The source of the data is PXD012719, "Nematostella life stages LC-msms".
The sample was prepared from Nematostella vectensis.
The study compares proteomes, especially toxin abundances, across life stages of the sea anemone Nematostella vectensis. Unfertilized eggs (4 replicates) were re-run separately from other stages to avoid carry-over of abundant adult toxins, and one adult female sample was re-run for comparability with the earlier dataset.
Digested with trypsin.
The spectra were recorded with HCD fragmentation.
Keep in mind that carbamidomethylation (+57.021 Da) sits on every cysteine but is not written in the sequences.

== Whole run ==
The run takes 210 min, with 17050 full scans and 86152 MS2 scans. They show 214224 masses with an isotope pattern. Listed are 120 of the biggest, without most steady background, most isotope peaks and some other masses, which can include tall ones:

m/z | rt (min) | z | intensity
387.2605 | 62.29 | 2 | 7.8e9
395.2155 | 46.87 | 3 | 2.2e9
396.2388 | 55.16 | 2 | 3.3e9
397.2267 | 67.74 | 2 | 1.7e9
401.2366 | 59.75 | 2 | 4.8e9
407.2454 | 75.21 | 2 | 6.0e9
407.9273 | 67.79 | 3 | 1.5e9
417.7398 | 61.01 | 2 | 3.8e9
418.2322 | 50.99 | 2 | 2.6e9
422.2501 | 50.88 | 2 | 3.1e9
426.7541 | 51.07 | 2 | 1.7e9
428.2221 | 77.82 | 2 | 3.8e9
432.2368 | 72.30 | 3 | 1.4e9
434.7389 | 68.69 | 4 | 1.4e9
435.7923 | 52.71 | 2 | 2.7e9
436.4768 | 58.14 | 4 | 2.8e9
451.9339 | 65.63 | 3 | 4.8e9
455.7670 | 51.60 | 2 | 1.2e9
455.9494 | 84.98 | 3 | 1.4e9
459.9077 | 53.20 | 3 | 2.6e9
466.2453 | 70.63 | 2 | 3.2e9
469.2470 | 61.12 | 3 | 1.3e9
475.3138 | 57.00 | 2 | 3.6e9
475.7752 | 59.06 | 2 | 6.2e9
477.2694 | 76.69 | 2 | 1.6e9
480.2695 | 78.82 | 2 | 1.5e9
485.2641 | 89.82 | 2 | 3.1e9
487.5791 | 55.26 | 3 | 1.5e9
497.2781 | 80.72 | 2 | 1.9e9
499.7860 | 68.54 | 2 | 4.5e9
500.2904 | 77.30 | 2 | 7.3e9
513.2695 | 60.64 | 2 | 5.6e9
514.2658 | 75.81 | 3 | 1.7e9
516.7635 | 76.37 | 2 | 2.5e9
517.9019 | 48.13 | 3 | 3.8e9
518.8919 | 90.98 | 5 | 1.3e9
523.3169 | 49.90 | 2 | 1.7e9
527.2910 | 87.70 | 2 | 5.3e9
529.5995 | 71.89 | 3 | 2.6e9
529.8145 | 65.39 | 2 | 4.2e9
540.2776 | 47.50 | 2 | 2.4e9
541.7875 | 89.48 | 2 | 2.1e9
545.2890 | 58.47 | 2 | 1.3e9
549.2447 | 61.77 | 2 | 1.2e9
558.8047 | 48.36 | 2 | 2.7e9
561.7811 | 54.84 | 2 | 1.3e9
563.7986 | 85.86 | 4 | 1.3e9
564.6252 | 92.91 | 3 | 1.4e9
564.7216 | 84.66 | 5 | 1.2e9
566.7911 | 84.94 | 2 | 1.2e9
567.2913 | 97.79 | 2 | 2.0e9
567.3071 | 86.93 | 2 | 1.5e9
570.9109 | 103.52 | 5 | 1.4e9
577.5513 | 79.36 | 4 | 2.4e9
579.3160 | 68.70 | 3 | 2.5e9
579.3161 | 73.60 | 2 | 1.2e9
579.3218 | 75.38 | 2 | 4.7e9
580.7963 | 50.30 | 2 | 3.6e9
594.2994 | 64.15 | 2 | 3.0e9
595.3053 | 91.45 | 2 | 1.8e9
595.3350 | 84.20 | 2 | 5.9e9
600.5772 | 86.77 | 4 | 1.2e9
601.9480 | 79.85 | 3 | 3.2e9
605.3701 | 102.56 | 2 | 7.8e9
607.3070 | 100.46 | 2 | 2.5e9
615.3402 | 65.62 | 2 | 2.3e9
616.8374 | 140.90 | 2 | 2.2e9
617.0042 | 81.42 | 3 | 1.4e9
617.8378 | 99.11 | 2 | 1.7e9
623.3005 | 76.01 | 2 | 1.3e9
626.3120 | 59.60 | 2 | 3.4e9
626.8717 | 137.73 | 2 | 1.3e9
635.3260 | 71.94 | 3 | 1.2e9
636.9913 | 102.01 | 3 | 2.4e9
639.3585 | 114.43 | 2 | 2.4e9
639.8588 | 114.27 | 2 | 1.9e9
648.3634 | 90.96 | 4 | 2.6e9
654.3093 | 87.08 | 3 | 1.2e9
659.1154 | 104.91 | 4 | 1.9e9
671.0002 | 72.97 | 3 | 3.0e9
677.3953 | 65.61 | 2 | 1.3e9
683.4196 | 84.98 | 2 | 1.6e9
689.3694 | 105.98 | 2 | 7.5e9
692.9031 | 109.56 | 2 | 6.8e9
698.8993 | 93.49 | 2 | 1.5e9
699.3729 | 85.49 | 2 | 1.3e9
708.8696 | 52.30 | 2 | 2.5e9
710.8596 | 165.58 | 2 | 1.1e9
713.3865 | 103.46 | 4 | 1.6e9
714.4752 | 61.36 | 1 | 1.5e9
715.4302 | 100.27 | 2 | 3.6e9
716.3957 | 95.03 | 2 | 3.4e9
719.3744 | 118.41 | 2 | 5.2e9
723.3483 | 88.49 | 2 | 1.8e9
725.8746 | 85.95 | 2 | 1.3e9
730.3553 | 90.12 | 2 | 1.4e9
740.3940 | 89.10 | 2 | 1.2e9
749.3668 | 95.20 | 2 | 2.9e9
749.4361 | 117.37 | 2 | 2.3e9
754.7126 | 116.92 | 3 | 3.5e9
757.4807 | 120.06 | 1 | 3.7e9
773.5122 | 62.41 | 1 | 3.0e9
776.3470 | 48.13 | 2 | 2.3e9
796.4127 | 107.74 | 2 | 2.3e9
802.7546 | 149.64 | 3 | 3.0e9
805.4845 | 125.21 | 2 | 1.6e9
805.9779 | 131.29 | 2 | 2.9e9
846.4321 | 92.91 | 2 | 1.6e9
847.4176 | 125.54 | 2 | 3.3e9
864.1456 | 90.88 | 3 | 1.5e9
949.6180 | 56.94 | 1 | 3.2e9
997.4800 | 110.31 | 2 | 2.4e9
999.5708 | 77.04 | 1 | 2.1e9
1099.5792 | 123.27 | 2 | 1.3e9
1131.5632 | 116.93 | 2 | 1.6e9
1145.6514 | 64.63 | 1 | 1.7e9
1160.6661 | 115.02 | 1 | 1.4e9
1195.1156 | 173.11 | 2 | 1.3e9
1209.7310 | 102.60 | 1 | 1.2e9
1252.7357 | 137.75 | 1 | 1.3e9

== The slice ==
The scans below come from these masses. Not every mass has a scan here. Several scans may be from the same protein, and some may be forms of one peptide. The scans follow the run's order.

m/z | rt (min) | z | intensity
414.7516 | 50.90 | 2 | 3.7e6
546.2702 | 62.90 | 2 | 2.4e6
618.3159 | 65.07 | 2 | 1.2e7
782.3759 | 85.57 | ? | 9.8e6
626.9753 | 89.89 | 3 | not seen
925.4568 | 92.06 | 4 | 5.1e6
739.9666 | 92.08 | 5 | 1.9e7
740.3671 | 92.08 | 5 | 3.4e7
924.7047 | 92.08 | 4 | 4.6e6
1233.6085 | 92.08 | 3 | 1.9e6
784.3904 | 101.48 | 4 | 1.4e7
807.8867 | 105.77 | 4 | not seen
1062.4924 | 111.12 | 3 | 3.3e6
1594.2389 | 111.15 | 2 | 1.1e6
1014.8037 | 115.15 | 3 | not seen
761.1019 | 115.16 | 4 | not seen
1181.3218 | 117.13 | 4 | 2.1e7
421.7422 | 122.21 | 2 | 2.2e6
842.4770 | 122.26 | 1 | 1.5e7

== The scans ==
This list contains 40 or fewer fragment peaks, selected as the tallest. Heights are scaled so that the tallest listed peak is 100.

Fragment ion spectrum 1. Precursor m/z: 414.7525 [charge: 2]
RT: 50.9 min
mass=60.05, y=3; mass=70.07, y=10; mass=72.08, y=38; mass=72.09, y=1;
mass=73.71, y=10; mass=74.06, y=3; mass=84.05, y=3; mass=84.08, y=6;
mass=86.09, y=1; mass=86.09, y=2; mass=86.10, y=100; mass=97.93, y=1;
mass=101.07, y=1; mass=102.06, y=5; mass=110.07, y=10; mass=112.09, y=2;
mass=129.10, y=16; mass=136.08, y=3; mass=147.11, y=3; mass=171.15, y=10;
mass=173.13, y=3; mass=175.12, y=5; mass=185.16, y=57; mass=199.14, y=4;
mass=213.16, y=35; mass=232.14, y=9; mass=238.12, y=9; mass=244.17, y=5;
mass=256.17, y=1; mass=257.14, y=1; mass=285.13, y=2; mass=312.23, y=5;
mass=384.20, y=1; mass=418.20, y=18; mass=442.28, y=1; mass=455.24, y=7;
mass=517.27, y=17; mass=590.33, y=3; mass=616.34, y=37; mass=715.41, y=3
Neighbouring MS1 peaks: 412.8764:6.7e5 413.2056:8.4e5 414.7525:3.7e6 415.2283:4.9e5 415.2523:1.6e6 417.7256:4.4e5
Identified fragments:
175.12 y_1+
232.14 y_2+
418.20 y_4+
517.27 y_5+
616.34 y_6+
715.41 y_7+
213.16 b_2+
312.23 b_3+
185.16 a_2+
171.15 int(VV-CO)
199.14 int(VV)
256.17 int(VVG)
72.08 imm V
84.05 imm E-H2O
86.10 imm L/I
102.06 imm E
112.09 imm R-NH3
Potential peptides:
  IVVVGEGR, probability 99%

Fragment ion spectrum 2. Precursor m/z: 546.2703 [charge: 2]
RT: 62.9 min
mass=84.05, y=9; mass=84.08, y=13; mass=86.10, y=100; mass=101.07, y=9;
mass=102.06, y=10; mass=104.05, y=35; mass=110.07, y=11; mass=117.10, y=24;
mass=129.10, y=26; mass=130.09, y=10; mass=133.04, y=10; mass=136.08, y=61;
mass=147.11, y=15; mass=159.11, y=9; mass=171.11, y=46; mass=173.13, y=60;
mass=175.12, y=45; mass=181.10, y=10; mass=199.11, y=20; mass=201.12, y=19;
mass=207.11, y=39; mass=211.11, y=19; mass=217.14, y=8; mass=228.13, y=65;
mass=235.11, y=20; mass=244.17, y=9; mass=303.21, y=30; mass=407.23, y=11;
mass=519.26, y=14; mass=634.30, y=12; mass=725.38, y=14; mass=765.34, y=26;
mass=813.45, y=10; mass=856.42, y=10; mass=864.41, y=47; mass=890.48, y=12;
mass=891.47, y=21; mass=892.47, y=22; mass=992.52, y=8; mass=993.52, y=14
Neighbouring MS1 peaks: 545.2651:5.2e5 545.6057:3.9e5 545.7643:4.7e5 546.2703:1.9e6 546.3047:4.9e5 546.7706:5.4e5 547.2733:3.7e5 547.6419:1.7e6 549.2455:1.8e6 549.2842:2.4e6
Identified fragments:
175.12 y_1+
634.30 y_5+
765.34 y_6+
864.41 y_7+
228.13 b_2+
211.11 b_2-NH3+
84.05 imm Q-NH3
86.10 imm L/I
101.07 imm Q
104.05 imm M
133.04 imm C(cam)
Potential peptides:
  VQVMDACLR, probability 99%

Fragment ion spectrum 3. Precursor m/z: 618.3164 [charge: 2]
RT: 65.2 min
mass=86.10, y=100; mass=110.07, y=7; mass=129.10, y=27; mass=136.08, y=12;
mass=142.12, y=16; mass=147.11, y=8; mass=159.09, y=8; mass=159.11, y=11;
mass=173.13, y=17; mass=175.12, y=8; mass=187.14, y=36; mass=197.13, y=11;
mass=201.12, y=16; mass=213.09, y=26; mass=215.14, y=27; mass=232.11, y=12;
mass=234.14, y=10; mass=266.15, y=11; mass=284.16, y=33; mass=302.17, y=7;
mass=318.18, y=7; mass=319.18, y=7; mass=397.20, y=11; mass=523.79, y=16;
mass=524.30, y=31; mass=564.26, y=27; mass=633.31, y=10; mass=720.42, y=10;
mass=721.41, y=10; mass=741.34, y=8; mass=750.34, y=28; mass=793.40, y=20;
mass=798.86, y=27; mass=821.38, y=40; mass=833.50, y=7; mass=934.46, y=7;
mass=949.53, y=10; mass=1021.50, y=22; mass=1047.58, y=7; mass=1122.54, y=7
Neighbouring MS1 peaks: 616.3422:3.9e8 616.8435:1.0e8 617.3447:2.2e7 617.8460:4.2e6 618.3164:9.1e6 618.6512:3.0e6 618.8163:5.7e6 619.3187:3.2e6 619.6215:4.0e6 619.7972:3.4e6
Identified fragments:
147.11 y_1+
234.14 y_2+
564.26 y_5+
750.34 y_6+
821.38 y_7+
934.46 y_8+
1021.50 y_9+
1122.54 y_10+
215.14 b_2+
302.17 b_3+
129.10 y_1-H2O+
197.13 b_2-H2O+
284.16 b_3-H2O+
187.14 a_2+
173.13 int(SI-CO)
201.12 int(SI)
86.10 imm L/I
159.09 imm W
Potential peptides:
  ITSIAWSQDSK, probability 99%

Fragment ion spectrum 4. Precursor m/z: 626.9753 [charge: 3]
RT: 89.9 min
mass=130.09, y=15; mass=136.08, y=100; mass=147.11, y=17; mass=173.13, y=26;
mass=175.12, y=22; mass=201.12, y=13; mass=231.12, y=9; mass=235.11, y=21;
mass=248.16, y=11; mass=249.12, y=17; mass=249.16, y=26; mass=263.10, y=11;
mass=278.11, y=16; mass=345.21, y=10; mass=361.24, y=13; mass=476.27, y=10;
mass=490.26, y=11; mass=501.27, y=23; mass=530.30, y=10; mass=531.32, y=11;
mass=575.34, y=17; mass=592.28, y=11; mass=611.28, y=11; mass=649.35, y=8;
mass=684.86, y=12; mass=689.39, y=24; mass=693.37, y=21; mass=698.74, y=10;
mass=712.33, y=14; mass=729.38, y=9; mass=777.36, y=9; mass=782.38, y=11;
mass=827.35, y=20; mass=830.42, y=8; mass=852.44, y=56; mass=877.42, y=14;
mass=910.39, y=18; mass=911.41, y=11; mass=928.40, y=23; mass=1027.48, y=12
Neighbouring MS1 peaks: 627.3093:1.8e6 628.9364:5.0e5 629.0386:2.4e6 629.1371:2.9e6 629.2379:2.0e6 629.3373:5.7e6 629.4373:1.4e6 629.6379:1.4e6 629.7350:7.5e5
Identified fragments:
147.11 y_1+
248.16 y_2+
361.24 y_3+
476.27 y_4+
575.34 y_5+
689.39 y_6+
852.44 y_7+
611.28 b_5+
712.33 b_6+
827.35 b_7+
928.40 b_8+
1027.48 b_9+
130.09 y_1-NH3+
910.39 b_8-H2O+
173.13 int(TV-CO)
201.12 int(TV)
249.12 int(FT)
278.11 int(YN)
136.08 imm Y
Potential peptides:
  KGDYFTDTVYNVDLTK, probability 99%

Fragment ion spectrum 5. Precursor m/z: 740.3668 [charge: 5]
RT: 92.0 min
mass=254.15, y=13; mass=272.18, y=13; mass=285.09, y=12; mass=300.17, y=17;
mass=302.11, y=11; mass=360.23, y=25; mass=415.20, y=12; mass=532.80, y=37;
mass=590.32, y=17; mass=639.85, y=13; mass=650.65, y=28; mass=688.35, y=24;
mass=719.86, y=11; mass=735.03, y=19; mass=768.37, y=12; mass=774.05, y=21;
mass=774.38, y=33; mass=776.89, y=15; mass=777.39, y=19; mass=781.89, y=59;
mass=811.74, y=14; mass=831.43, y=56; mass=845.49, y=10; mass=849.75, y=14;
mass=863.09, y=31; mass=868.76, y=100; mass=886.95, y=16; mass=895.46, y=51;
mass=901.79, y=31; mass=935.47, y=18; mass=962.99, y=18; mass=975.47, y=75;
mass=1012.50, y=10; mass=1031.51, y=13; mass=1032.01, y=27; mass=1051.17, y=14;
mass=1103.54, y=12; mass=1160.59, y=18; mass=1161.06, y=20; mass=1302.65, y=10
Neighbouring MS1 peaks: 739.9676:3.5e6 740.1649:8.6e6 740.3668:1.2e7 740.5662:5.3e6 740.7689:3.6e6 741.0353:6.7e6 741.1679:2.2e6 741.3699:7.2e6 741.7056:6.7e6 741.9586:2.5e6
Identified fragments:
532.80 y_8++
590.32 y_9++
639.85 y_10++
719.86 y_11++
776.89 y_12++
962.99 y_16++
1031.51 y_17++
1103.54 y_19++
774.05 y_20+++
811.74 y_21+++
849.75 y_22+++
1302.65 y_23++
868.76 y_23+++
901.79 y_24+++
935.47 y_25+++
1012.50 y_28+++
360.23 b_3+
768.37 y_12-NH3++
272.18 int(LW-CO)
300.17 int(LW)
302.11 int(WD)
415.20 int(LWD)
774.38 y_20+++ 13C
777.39 y_12++ 13C
1032.01 y_17++ 13C
Potential peptides:
  VFLWDSGSTVGNLNGSHSATINCVDYKPTRPFR via the M+2 peak, probability 70%
  VFLWDSGSTVGNLN[Deamidated]GSHSATINCVDYKPTRPFR via the M+1 peak, probability 30%
The extra dalton could be deamidation or an isotope peak.

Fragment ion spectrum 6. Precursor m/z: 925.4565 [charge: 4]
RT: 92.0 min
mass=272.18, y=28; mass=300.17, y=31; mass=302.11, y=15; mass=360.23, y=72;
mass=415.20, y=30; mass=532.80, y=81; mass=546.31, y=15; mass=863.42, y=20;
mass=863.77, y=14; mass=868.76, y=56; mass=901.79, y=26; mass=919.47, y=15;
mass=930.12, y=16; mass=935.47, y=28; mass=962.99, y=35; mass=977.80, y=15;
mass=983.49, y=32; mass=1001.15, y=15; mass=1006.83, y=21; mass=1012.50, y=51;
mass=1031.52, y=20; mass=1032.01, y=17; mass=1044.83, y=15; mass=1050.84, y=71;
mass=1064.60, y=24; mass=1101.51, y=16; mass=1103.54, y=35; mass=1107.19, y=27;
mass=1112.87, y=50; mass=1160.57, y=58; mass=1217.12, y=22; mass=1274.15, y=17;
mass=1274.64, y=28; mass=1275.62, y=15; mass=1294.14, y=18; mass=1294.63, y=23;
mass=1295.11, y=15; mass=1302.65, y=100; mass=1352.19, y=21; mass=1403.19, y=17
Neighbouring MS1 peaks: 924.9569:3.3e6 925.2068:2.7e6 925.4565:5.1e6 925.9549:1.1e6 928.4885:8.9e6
Identified fragments:
1064.60 y_8+
532.80 y_8++
919.47 y_15++
962.99 y_16++
1031.52 y_17++
1103.54 y_19++
1160.57 y_20++
1217.12 y_21++
1302.65 y_23++
868.76 y_23+++
1352.19 y_24++
901.79 y_24+++
935.47 y_25+++
983.49 y_27+++
1012.50 y_28+++
1050.84 y_29+++
1112.87 y_30+++
360.23 b_3+
546.31 b_4+
1294.14 y_23-NH3++
272.18 int(LW-CO)
300.17 int(LW)
302.11 int(WD)
415.20 int(LWD)
Potential peptides:
  VFLWDSGSTVGNLNGSHSATINCVDYKPTRPFR via the M+3 peak, probability 85%

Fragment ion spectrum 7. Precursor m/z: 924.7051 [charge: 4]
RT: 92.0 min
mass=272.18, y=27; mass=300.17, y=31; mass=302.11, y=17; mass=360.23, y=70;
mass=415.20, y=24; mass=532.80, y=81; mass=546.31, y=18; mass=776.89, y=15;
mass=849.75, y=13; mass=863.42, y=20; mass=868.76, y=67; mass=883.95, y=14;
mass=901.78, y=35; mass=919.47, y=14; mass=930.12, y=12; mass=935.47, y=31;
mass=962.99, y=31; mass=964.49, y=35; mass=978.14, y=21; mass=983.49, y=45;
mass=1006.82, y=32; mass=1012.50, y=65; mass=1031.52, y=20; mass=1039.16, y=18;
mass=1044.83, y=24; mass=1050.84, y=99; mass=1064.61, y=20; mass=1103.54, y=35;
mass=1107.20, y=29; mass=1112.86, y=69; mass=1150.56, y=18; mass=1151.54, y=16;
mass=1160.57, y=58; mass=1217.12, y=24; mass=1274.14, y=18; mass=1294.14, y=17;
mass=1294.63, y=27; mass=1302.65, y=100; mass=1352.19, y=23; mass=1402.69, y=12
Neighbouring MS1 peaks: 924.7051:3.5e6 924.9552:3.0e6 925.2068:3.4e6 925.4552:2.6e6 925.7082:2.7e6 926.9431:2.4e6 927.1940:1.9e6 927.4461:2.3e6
Identified fragments:
1064.61 y_8+
532.80 y_8++
776.89 y_12++
883.95 y_14++
919.47 y_15++
962.99 y_16++
1031.52 y_17++
1103.54 y_19++
1160.57 y_20++
1217.12 y_21++
1274.14 y_22++
849.75 y_22+++
1302.65 y_23++
868.76 y_23+++
1352.19 y_24++
901.78 y_24+++
1402.69 y_25++
935.47 y_25+++
964.49 y_26+++
983.49 y_27+++
1012.50 y_28+++
1050.84 y_29+++
1112.86 y_30+++
1150.56 y_31+++
360.23 b_3+
546.31 b_4+
1294.14 y_23-NH3++
272.18 int(LW-CO)
300.17 int(LW)
302.11 int(WD)
415.20 int(LWD)
Potential peptides:
  VFLWDSGSTVGNLNGSHSATINCVDYKPTRPFR, probability 99%

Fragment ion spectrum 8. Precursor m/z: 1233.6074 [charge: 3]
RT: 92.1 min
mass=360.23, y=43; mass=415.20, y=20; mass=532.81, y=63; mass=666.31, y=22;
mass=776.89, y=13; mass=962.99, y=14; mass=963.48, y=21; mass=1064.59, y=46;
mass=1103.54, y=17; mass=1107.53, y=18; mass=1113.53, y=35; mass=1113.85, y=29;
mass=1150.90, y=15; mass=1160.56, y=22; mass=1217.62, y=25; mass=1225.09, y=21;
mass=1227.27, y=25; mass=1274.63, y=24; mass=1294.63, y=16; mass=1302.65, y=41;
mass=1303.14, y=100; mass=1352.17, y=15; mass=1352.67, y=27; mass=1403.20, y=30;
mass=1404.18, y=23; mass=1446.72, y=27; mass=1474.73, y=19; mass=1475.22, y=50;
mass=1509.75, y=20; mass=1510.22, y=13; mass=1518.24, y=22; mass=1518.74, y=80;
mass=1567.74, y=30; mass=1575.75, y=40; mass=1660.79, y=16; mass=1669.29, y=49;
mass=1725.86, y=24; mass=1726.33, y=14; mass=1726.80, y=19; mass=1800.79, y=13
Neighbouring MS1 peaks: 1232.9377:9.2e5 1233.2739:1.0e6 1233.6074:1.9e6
Identified fragments:
1064.59 y_8+
532.81 y_8++
776.89 y_12++
962.99 y_16++
1103.54 y_19++
1160.56 y_20++
1302.65 y_23++
1352.17 y_24++
1474.73 y_27++
1518.24 y_28++
1575.75 y_29++
360.23 b_3+
415.20 int(LWD)
963.48 y_16++ 13C
1303.14 y_23++ 13C
1352.67 y_24++ 13C
1475.22 y_27++ 13C
1518.74 y_28++ 13C
Potential peptides:
  VFLWDSGSTVGNLNGSHSATINCVDYKPTRPFR via the M+3 peak, probability 45%
  VFLWDSGSTVGNLN[Deamidated]GSHSATINCVDYKPTRPFR via the M+2 peak, probability 35%
  VFLWDSGSTVGN[Deamidated]LNGSHSATINCVDYKPTRPFR via the M+2 peak, probability 10%
The extra dalton could be deamidation or an isotope peak.

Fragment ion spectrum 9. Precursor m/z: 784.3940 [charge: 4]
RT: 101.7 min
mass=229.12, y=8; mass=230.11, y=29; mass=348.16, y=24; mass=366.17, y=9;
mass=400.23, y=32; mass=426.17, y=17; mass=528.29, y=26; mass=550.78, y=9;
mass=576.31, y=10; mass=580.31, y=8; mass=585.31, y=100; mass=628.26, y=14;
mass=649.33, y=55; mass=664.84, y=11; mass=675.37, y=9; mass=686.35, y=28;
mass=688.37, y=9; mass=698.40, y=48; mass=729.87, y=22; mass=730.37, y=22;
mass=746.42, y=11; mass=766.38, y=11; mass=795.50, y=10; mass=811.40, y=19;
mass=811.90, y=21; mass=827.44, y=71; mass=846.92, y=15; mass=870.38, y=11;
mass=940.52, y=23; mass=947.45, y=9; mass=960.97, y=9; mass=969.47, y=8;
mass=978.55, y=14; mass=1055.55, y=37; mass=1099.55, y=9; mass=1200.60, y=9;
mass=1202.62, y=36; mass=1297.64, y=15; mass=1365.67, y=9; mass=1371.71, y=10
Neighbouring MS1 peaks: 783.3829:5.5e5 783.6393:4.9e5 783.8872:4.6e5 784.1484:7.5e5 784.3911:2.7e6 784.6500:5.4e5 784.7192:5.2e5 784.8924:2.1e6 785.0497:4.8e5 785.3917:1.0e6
Identified fragments:
576.31 y_5+
675.37 y_6+
746.42 y_7+
580.31 y_11++
1371.71 y_13+
686.35 y_13++
729.87 y_14++
811.40 y_15++
846.92 y_16++
960.97 y_18++
230.11 b_2+
550.78 b_10++
664.84 b_12++
400.23 y_3-H2O+
348.16 int(YSP)
730.37 y_14++ 13C
811.90 y_15++ 13C
Potential peptides:
  TQISGEKQEVIDLAYSPDGGWLAVASDRK via the M+1 peak, probability 85%

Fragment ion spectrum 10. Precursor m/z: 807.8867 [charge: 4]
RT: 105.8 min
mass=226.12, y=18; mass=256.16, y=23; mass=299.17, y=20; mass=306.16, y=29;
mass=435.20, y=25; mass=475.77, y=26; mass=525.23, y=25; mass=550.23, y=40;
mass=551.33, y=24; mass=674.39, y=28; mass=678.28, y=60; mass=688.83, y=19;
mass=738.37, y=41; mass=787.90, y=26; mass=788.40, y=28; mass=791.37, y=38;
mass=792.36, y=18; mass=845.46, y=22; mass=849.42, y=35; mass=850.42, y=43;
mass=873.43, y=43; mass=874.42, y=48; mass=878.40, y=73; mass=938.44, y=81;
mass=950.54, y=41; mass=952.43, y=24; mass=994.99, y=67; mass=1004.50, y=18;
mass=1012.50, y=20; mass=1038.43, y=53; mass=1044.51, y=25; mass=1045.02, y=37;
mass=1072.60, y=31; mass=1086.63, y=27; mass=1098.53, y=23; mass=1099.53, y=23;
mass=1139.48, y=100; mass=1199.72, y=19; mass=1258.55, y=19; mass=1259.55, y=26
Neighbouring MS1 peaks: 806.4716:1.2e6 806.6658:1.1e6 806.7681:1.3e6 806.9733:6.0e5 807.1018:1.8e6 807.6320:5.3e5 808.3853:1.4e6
Identified fragments:
306.16 y_2+
435.20 y_3+
550.23 y_4+
678.28 y_5+
791.37 y_6+
878.40 y_7+
1038.43 y_8+
1139.48 y_9+
873.43 b_8+
688.83 b_12++
738.37 b_13++
787.90 b_14++
938.44 b_17++
994.99 b_18++
1044.51 b_19++
850.42 b_23+++
226.12 b_3-NH3+
1099.53 b_10-H2O+
256.16 int(VVG)
788.40 b_14++ 13C
1045.02 b_19++ 13C
Potential peptides:
  GKGHENHIPFMQVVGDELVTCSLQDEMR via the M+2 peak, probability 99%

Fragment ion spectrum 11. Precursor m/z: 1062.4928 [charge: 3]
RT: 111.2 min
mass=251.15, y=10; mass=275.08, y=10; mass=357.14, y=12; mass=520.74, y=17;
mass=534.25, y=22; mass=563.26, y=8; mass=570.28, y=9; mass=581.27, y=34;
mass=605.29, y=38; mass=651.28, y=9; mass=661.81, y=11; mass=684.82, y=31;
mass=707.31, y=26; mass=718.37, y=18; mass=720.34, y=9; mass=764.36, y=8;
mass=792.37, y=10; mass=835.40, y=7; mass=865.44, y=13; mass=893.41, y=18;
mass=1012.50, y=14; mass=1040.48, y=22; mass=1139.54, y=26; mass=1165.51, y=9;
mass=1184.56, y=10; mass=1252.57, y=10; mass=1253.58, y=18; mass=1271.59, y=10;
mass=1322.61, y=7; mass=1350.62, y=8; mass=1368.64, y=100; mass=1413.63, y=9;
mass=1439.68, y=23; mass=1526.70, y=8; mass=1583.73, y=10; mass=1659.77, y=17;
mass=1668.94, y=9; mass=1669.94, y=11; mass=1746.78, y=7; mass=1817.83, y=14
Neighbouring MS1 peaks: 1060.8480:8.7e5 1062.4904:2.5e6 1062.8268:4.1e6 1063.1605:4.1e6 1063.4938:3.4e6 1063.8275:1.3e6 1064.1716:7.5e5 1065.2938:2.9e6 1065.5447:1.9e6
Identified fragments:
534.25 y_6+
605.29 y_7+
718.37 y_8+
865.44 y_9+
1012.50 y_10+
1184.56 y_12+
1271.59 y_13+
1368.64 y_14+
684.82 y_14++
1439.68 y_15+
720.34 y_15++
1659.77 y_17+
251.15 b_2+
581.27 b_5+
893.41 b_8+
1040.48 b_9+
520.74 b_9++
1139.54 b_10+
570.28 b_10++
1253.58 b_11+
1413.63 b_12+
707.31 b_12++
1526.70 b_13+
1583.73 b_14+
792.37 b_14++
1746.78 b_15+
1817.83 b_16+
1350.62 y_14-H2O+
563.26 b_5-H2O+
275.08 int(NC)
357.14 int(PSGD)
651.28 int(PSGDFF)
Potential peptides:
  HLNSEPTNFVNCIGYAPSGDFFIAGSADGK, probability 99%

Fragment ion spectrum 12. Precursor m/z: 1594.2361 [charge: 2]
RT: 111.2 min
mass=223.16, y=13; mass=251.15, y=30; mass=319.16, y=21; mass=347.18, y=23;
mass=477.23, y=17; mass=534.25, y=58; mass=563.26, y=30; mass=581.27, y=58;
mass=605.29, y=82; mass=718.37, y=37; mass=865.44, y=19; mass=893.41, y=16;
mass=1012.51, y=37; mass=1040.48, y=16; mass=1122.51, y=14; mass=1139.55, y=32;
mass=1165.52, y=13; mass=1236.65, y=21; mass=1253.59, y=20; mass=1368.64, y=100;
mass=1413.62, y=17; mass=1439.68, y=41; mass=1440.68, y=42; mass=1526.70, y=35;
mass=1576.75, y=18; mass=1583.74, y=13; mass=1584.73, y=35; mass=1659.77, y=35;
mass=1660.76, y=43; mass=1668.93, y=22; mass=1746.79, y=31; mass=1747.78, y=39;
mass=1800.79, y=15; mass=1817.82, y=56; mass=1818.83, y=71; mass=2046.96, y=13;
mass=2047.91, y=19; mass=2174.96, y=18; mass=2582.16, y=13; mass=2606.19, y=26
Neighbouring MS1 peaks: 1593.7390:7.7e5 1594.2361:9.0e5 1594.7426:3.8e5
Identified fragments:
319.16 y_3+
477.23 y_5+
534.25 y_6+
605.29 y_7+
718.37 y_8+
865.44 y_9+
1012.51 y_10+
1368.64 y_14+
1439.68 y_15+
1659.77 y_17+
251.15 b_2+
581.27 b_5+
893.41 b_8+
1040.48 b_9+
1139.55 b_10+
1253.59 b_11+
1413.62 b_12+
1526.70 b_13+
1583.74 b_14+
1746.79 b_15+
1817.82 b_16+
347.18 b_3-H2O+
563.26 b_5-H2O+
1122.51 b_10-NH3+
1800.79 b_16-NH3+
223.16 a_2+
1584.73 parent-NH3++
1440.68 y_15+ 13C
1747.78 b_15+ 13C
1818.83 b_16+ 13C
Potential peptides:
  HLNSEPTNFVNCIGYAPSGDFFIAGSADGK via the M+2 peak, probability 99%

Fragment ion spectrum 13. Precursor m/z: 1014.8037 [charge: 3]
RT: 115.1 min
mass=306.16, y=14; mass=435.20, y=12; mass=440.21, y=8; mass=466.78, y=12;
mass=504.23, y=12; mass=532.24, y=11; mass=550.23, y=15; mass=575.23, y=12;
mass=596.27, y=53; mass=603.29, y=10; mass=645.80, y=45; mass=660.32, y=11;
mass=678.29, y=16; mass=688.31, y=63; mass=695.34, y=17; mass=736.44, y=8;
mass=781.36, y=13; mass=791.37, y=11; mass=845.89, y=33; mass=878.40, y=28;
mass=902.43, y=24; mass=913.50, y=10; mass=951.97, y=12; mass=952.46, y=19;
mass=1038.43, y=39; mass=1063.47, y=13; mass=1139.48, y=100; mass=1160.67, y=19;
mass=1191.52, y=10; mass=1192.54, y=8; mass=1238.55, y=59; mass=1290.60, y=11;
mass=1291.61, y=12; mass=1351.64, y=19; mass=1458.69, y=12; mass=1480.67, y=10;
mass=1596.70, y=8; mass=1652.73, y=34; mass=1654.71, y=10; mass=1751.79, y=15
Identified fragments:
306.16 y_2+
435.20 y_3+
550.23 y_4+
678.29 y_5+
791.37 y_6+
878.40 y_7+
1038.43 y_8+
1139.48 y_9+
1238.55 y_10+
1351.64 y_11+
1480.67 y_12+
1652.73 y_14+
1751.79 y_15+
575.23 b_5+
688.31 b_6+
1063.47 b_9+
532.24 b_9++
1191.52 b_10+
596.27 b_10++
1290.60 b_11+
645.80 b_11++
695.34 b_12++
781.36 b_14++
845.89 b_15++
902.43 b_16++
951.97 b_17++
660.32 a_6+
504.23 int(PFMQ)
603.29 int(PFMQV)
1291.61 b_11+ 13C
Potential peptides:
  GHENHIPFMQVVGDELVTCSLQDEMR via the M+1 peak, probability 99%

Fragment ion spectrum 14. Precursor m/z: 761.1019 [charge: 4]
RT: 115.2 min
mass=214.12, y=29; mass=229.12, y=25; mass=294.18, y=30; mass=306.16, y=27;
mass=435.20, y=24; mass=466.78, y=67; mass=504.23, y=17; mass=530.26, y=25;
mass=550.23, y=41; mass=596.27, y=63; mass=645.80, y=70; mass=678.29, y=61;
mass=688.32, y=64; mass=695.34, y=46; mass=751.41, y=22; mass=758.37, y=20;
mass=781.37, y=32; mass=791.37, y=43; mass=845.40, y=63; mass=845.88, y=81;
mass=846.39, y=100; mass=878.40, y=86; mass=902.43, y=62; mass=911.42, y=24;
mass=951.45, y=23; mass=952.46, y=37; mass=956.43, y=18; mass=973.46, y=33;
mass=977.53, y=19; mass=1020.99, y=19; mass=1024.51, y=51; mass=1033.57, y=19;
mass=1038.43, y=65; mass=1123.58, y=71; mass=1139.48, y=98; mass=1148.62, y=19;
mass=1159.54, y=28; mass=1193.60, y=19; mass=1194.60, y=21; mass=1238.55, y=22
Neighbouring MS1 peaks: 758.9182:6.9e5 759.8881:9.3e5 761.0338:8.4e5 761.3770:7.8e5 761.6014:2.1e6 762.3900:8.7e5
Identified fragments:
306.16 y_2+
435.20 y_3+
550.23 y_4+
678.29 y_5+
791.37 y_6+
878.40 y_7+
1038.43 y_8+
1139.48 y_9+
1238.55 y_10+
688.32 b_6+
596.27 b_10++
645.80 b_11++
695.34 b_12++
781.37 b_14++
845.88 b_15++
902.43 b_16++
956.43 b_25+++
846.39 b_15++ 13C
Potential peptides:
  GHENHIPFMQVVGDELVTCSLQDEMR, probability 99%

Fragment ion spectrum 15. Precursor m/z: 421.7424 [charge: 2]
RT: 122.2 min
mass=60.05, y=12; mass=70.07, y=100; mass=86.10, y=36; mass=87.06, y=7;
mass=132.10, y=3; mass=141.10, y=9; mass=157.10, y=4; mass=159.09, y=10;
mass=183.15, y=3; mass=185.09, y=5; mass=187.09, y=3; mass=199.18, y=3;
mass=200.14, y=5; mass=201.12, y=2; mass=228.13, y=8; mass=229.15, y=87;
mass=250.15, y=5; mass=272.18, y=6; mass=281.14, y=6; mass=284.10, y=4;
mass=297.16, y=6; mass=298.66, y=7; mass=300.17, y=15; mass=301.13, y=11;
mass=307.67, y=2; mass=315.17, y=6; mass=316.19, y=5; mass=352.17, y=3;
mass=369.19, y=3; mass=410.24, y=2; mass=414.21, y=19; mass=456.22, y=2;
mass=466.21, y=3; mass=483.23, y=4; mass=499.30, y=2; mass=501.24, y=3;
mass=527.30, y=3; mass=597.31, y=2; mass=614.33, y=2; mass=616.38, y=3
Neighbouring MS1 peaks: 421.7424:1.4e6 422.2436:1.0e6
Identified fragments:
132.10 y_1+
229.15 y_2+
316.19 y_3+
300.17 b_2+
414.21 b_3+
527.30 b_4+
614.33 b_5+
597.31 b_5-NH3+
272.18 a_2+
499.30 a_4+
157.10 int(SP-CO)
185.09 int(SP)
200.14 int(NI-CO)
201.12 int(IS)
228.13 int(NI)
297.16 int(NIS-H2O)
301.13 int(WN)
315.17 int(NIS)
501.24 int(WNIS)
60.05 imm S
70.07 imm P
86.10 imm L/I
87.06 imm N
159.09 imm W
Potential peptides:
  LWNISPL, probability 99%

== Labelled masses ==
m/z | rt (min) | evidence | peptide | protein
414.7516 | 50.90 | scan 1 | IVVVGEGR | Actin-interacting protein 1 (A7RZB4)
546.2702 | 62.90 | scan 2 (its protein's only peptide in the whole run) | VQVMDACLR | RING-box protein 2 (A7RR57) (rests on one peptide)
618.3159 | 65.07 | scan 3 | ITSIAWSQDSK | Actin-interacting protein 1 (A7RZB4)
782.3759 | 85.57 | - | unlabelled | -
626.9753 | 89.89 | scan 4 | KGDYFTDTVYNVDLTK | Uncharacterized protein (A7ST00)
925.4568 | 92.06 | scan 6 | VFLWDSGSTVGNLNGSHSATINCVDYKPTRPFR via the M+3 peak | Actin-interacting protein 1 (A7RZB4)
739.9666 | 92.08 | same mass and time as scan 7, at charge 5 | VFLWDSGSTVGNLNGSHSATINCVDYKPTRPFR | Actin-interacting protein 1 (A7RZB4)
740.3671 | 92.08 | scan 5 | VFLWDSGSTVGNLNGSHSATINCVDYKPTRPFR via the M+2 peak (uncertain) | Actin-interacting protein 1 (A7RZB4)
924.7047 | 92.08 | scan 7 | VFLWDSGSTVGNLNGSHSATINCVDYKPTRPFR | Actin-interacting protein 1 (A7RZB4)
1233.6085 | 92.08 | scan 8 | VFLWDSGSTVGNLNGSHSATINCVDYKPTRPFR via the M+3 peak (uncertain) | Actin-interacting protein 1 (A7RZB4)
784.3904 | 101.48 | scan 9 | TQISGEKQEVIDLAYSPDGGWLAVASDRK via the M+1 peak | Actin-interacting protein 1 (A7RZB4)
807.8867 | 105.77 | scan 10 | GKGHENHIPFMQVVGDELVTCSLQDEMR via the M+2 peak | Actin-interacting protein 1 (A7RZB4)
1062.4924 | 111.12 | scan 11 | HLNSEPTNFVNCIGYAPSGDFFIAGSADGK | Actin-interacting protein 1 (A7RZB4)
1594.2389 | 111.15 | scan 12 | HLNSEPTNFVNCIGYAPSGDFFIAGSADGK via the M+2 peak | Actin-interacting protein 1 (A7RZB4)
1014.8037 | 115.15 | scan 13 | GHENHIPFMQVVGDELVTCSLQDEMR via the M+1 peak | Actin-interacting protein 1 (A7RZB4)
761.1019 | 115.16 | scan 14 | GHENHIPFMQVVGDELVTCSLQDEMR | Actin-interacting protein 1 (A7RZB4)
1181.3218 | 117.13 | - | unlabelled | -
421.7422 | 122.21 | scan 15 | LWNISPL | Actin-interacting protein 1 (A7RZB4)
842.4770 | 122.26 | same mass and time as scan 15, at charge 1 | LWNISPL | Actin-interacting protein 1 (A7RZB4)

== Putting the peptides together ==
- Scans 1, 3, 5, 6, 7, 8, 9, 10, 11, 12, 13, 14 and 15: 8 peptides of Actin-interacting protein 1 (NEMVEDRAFT_v1g164461, A7RZB4). These scans cover residues 117-124, 130-162, 184-213, 362-389, 483-511, 534-544 and 600-606 of its 606 residues.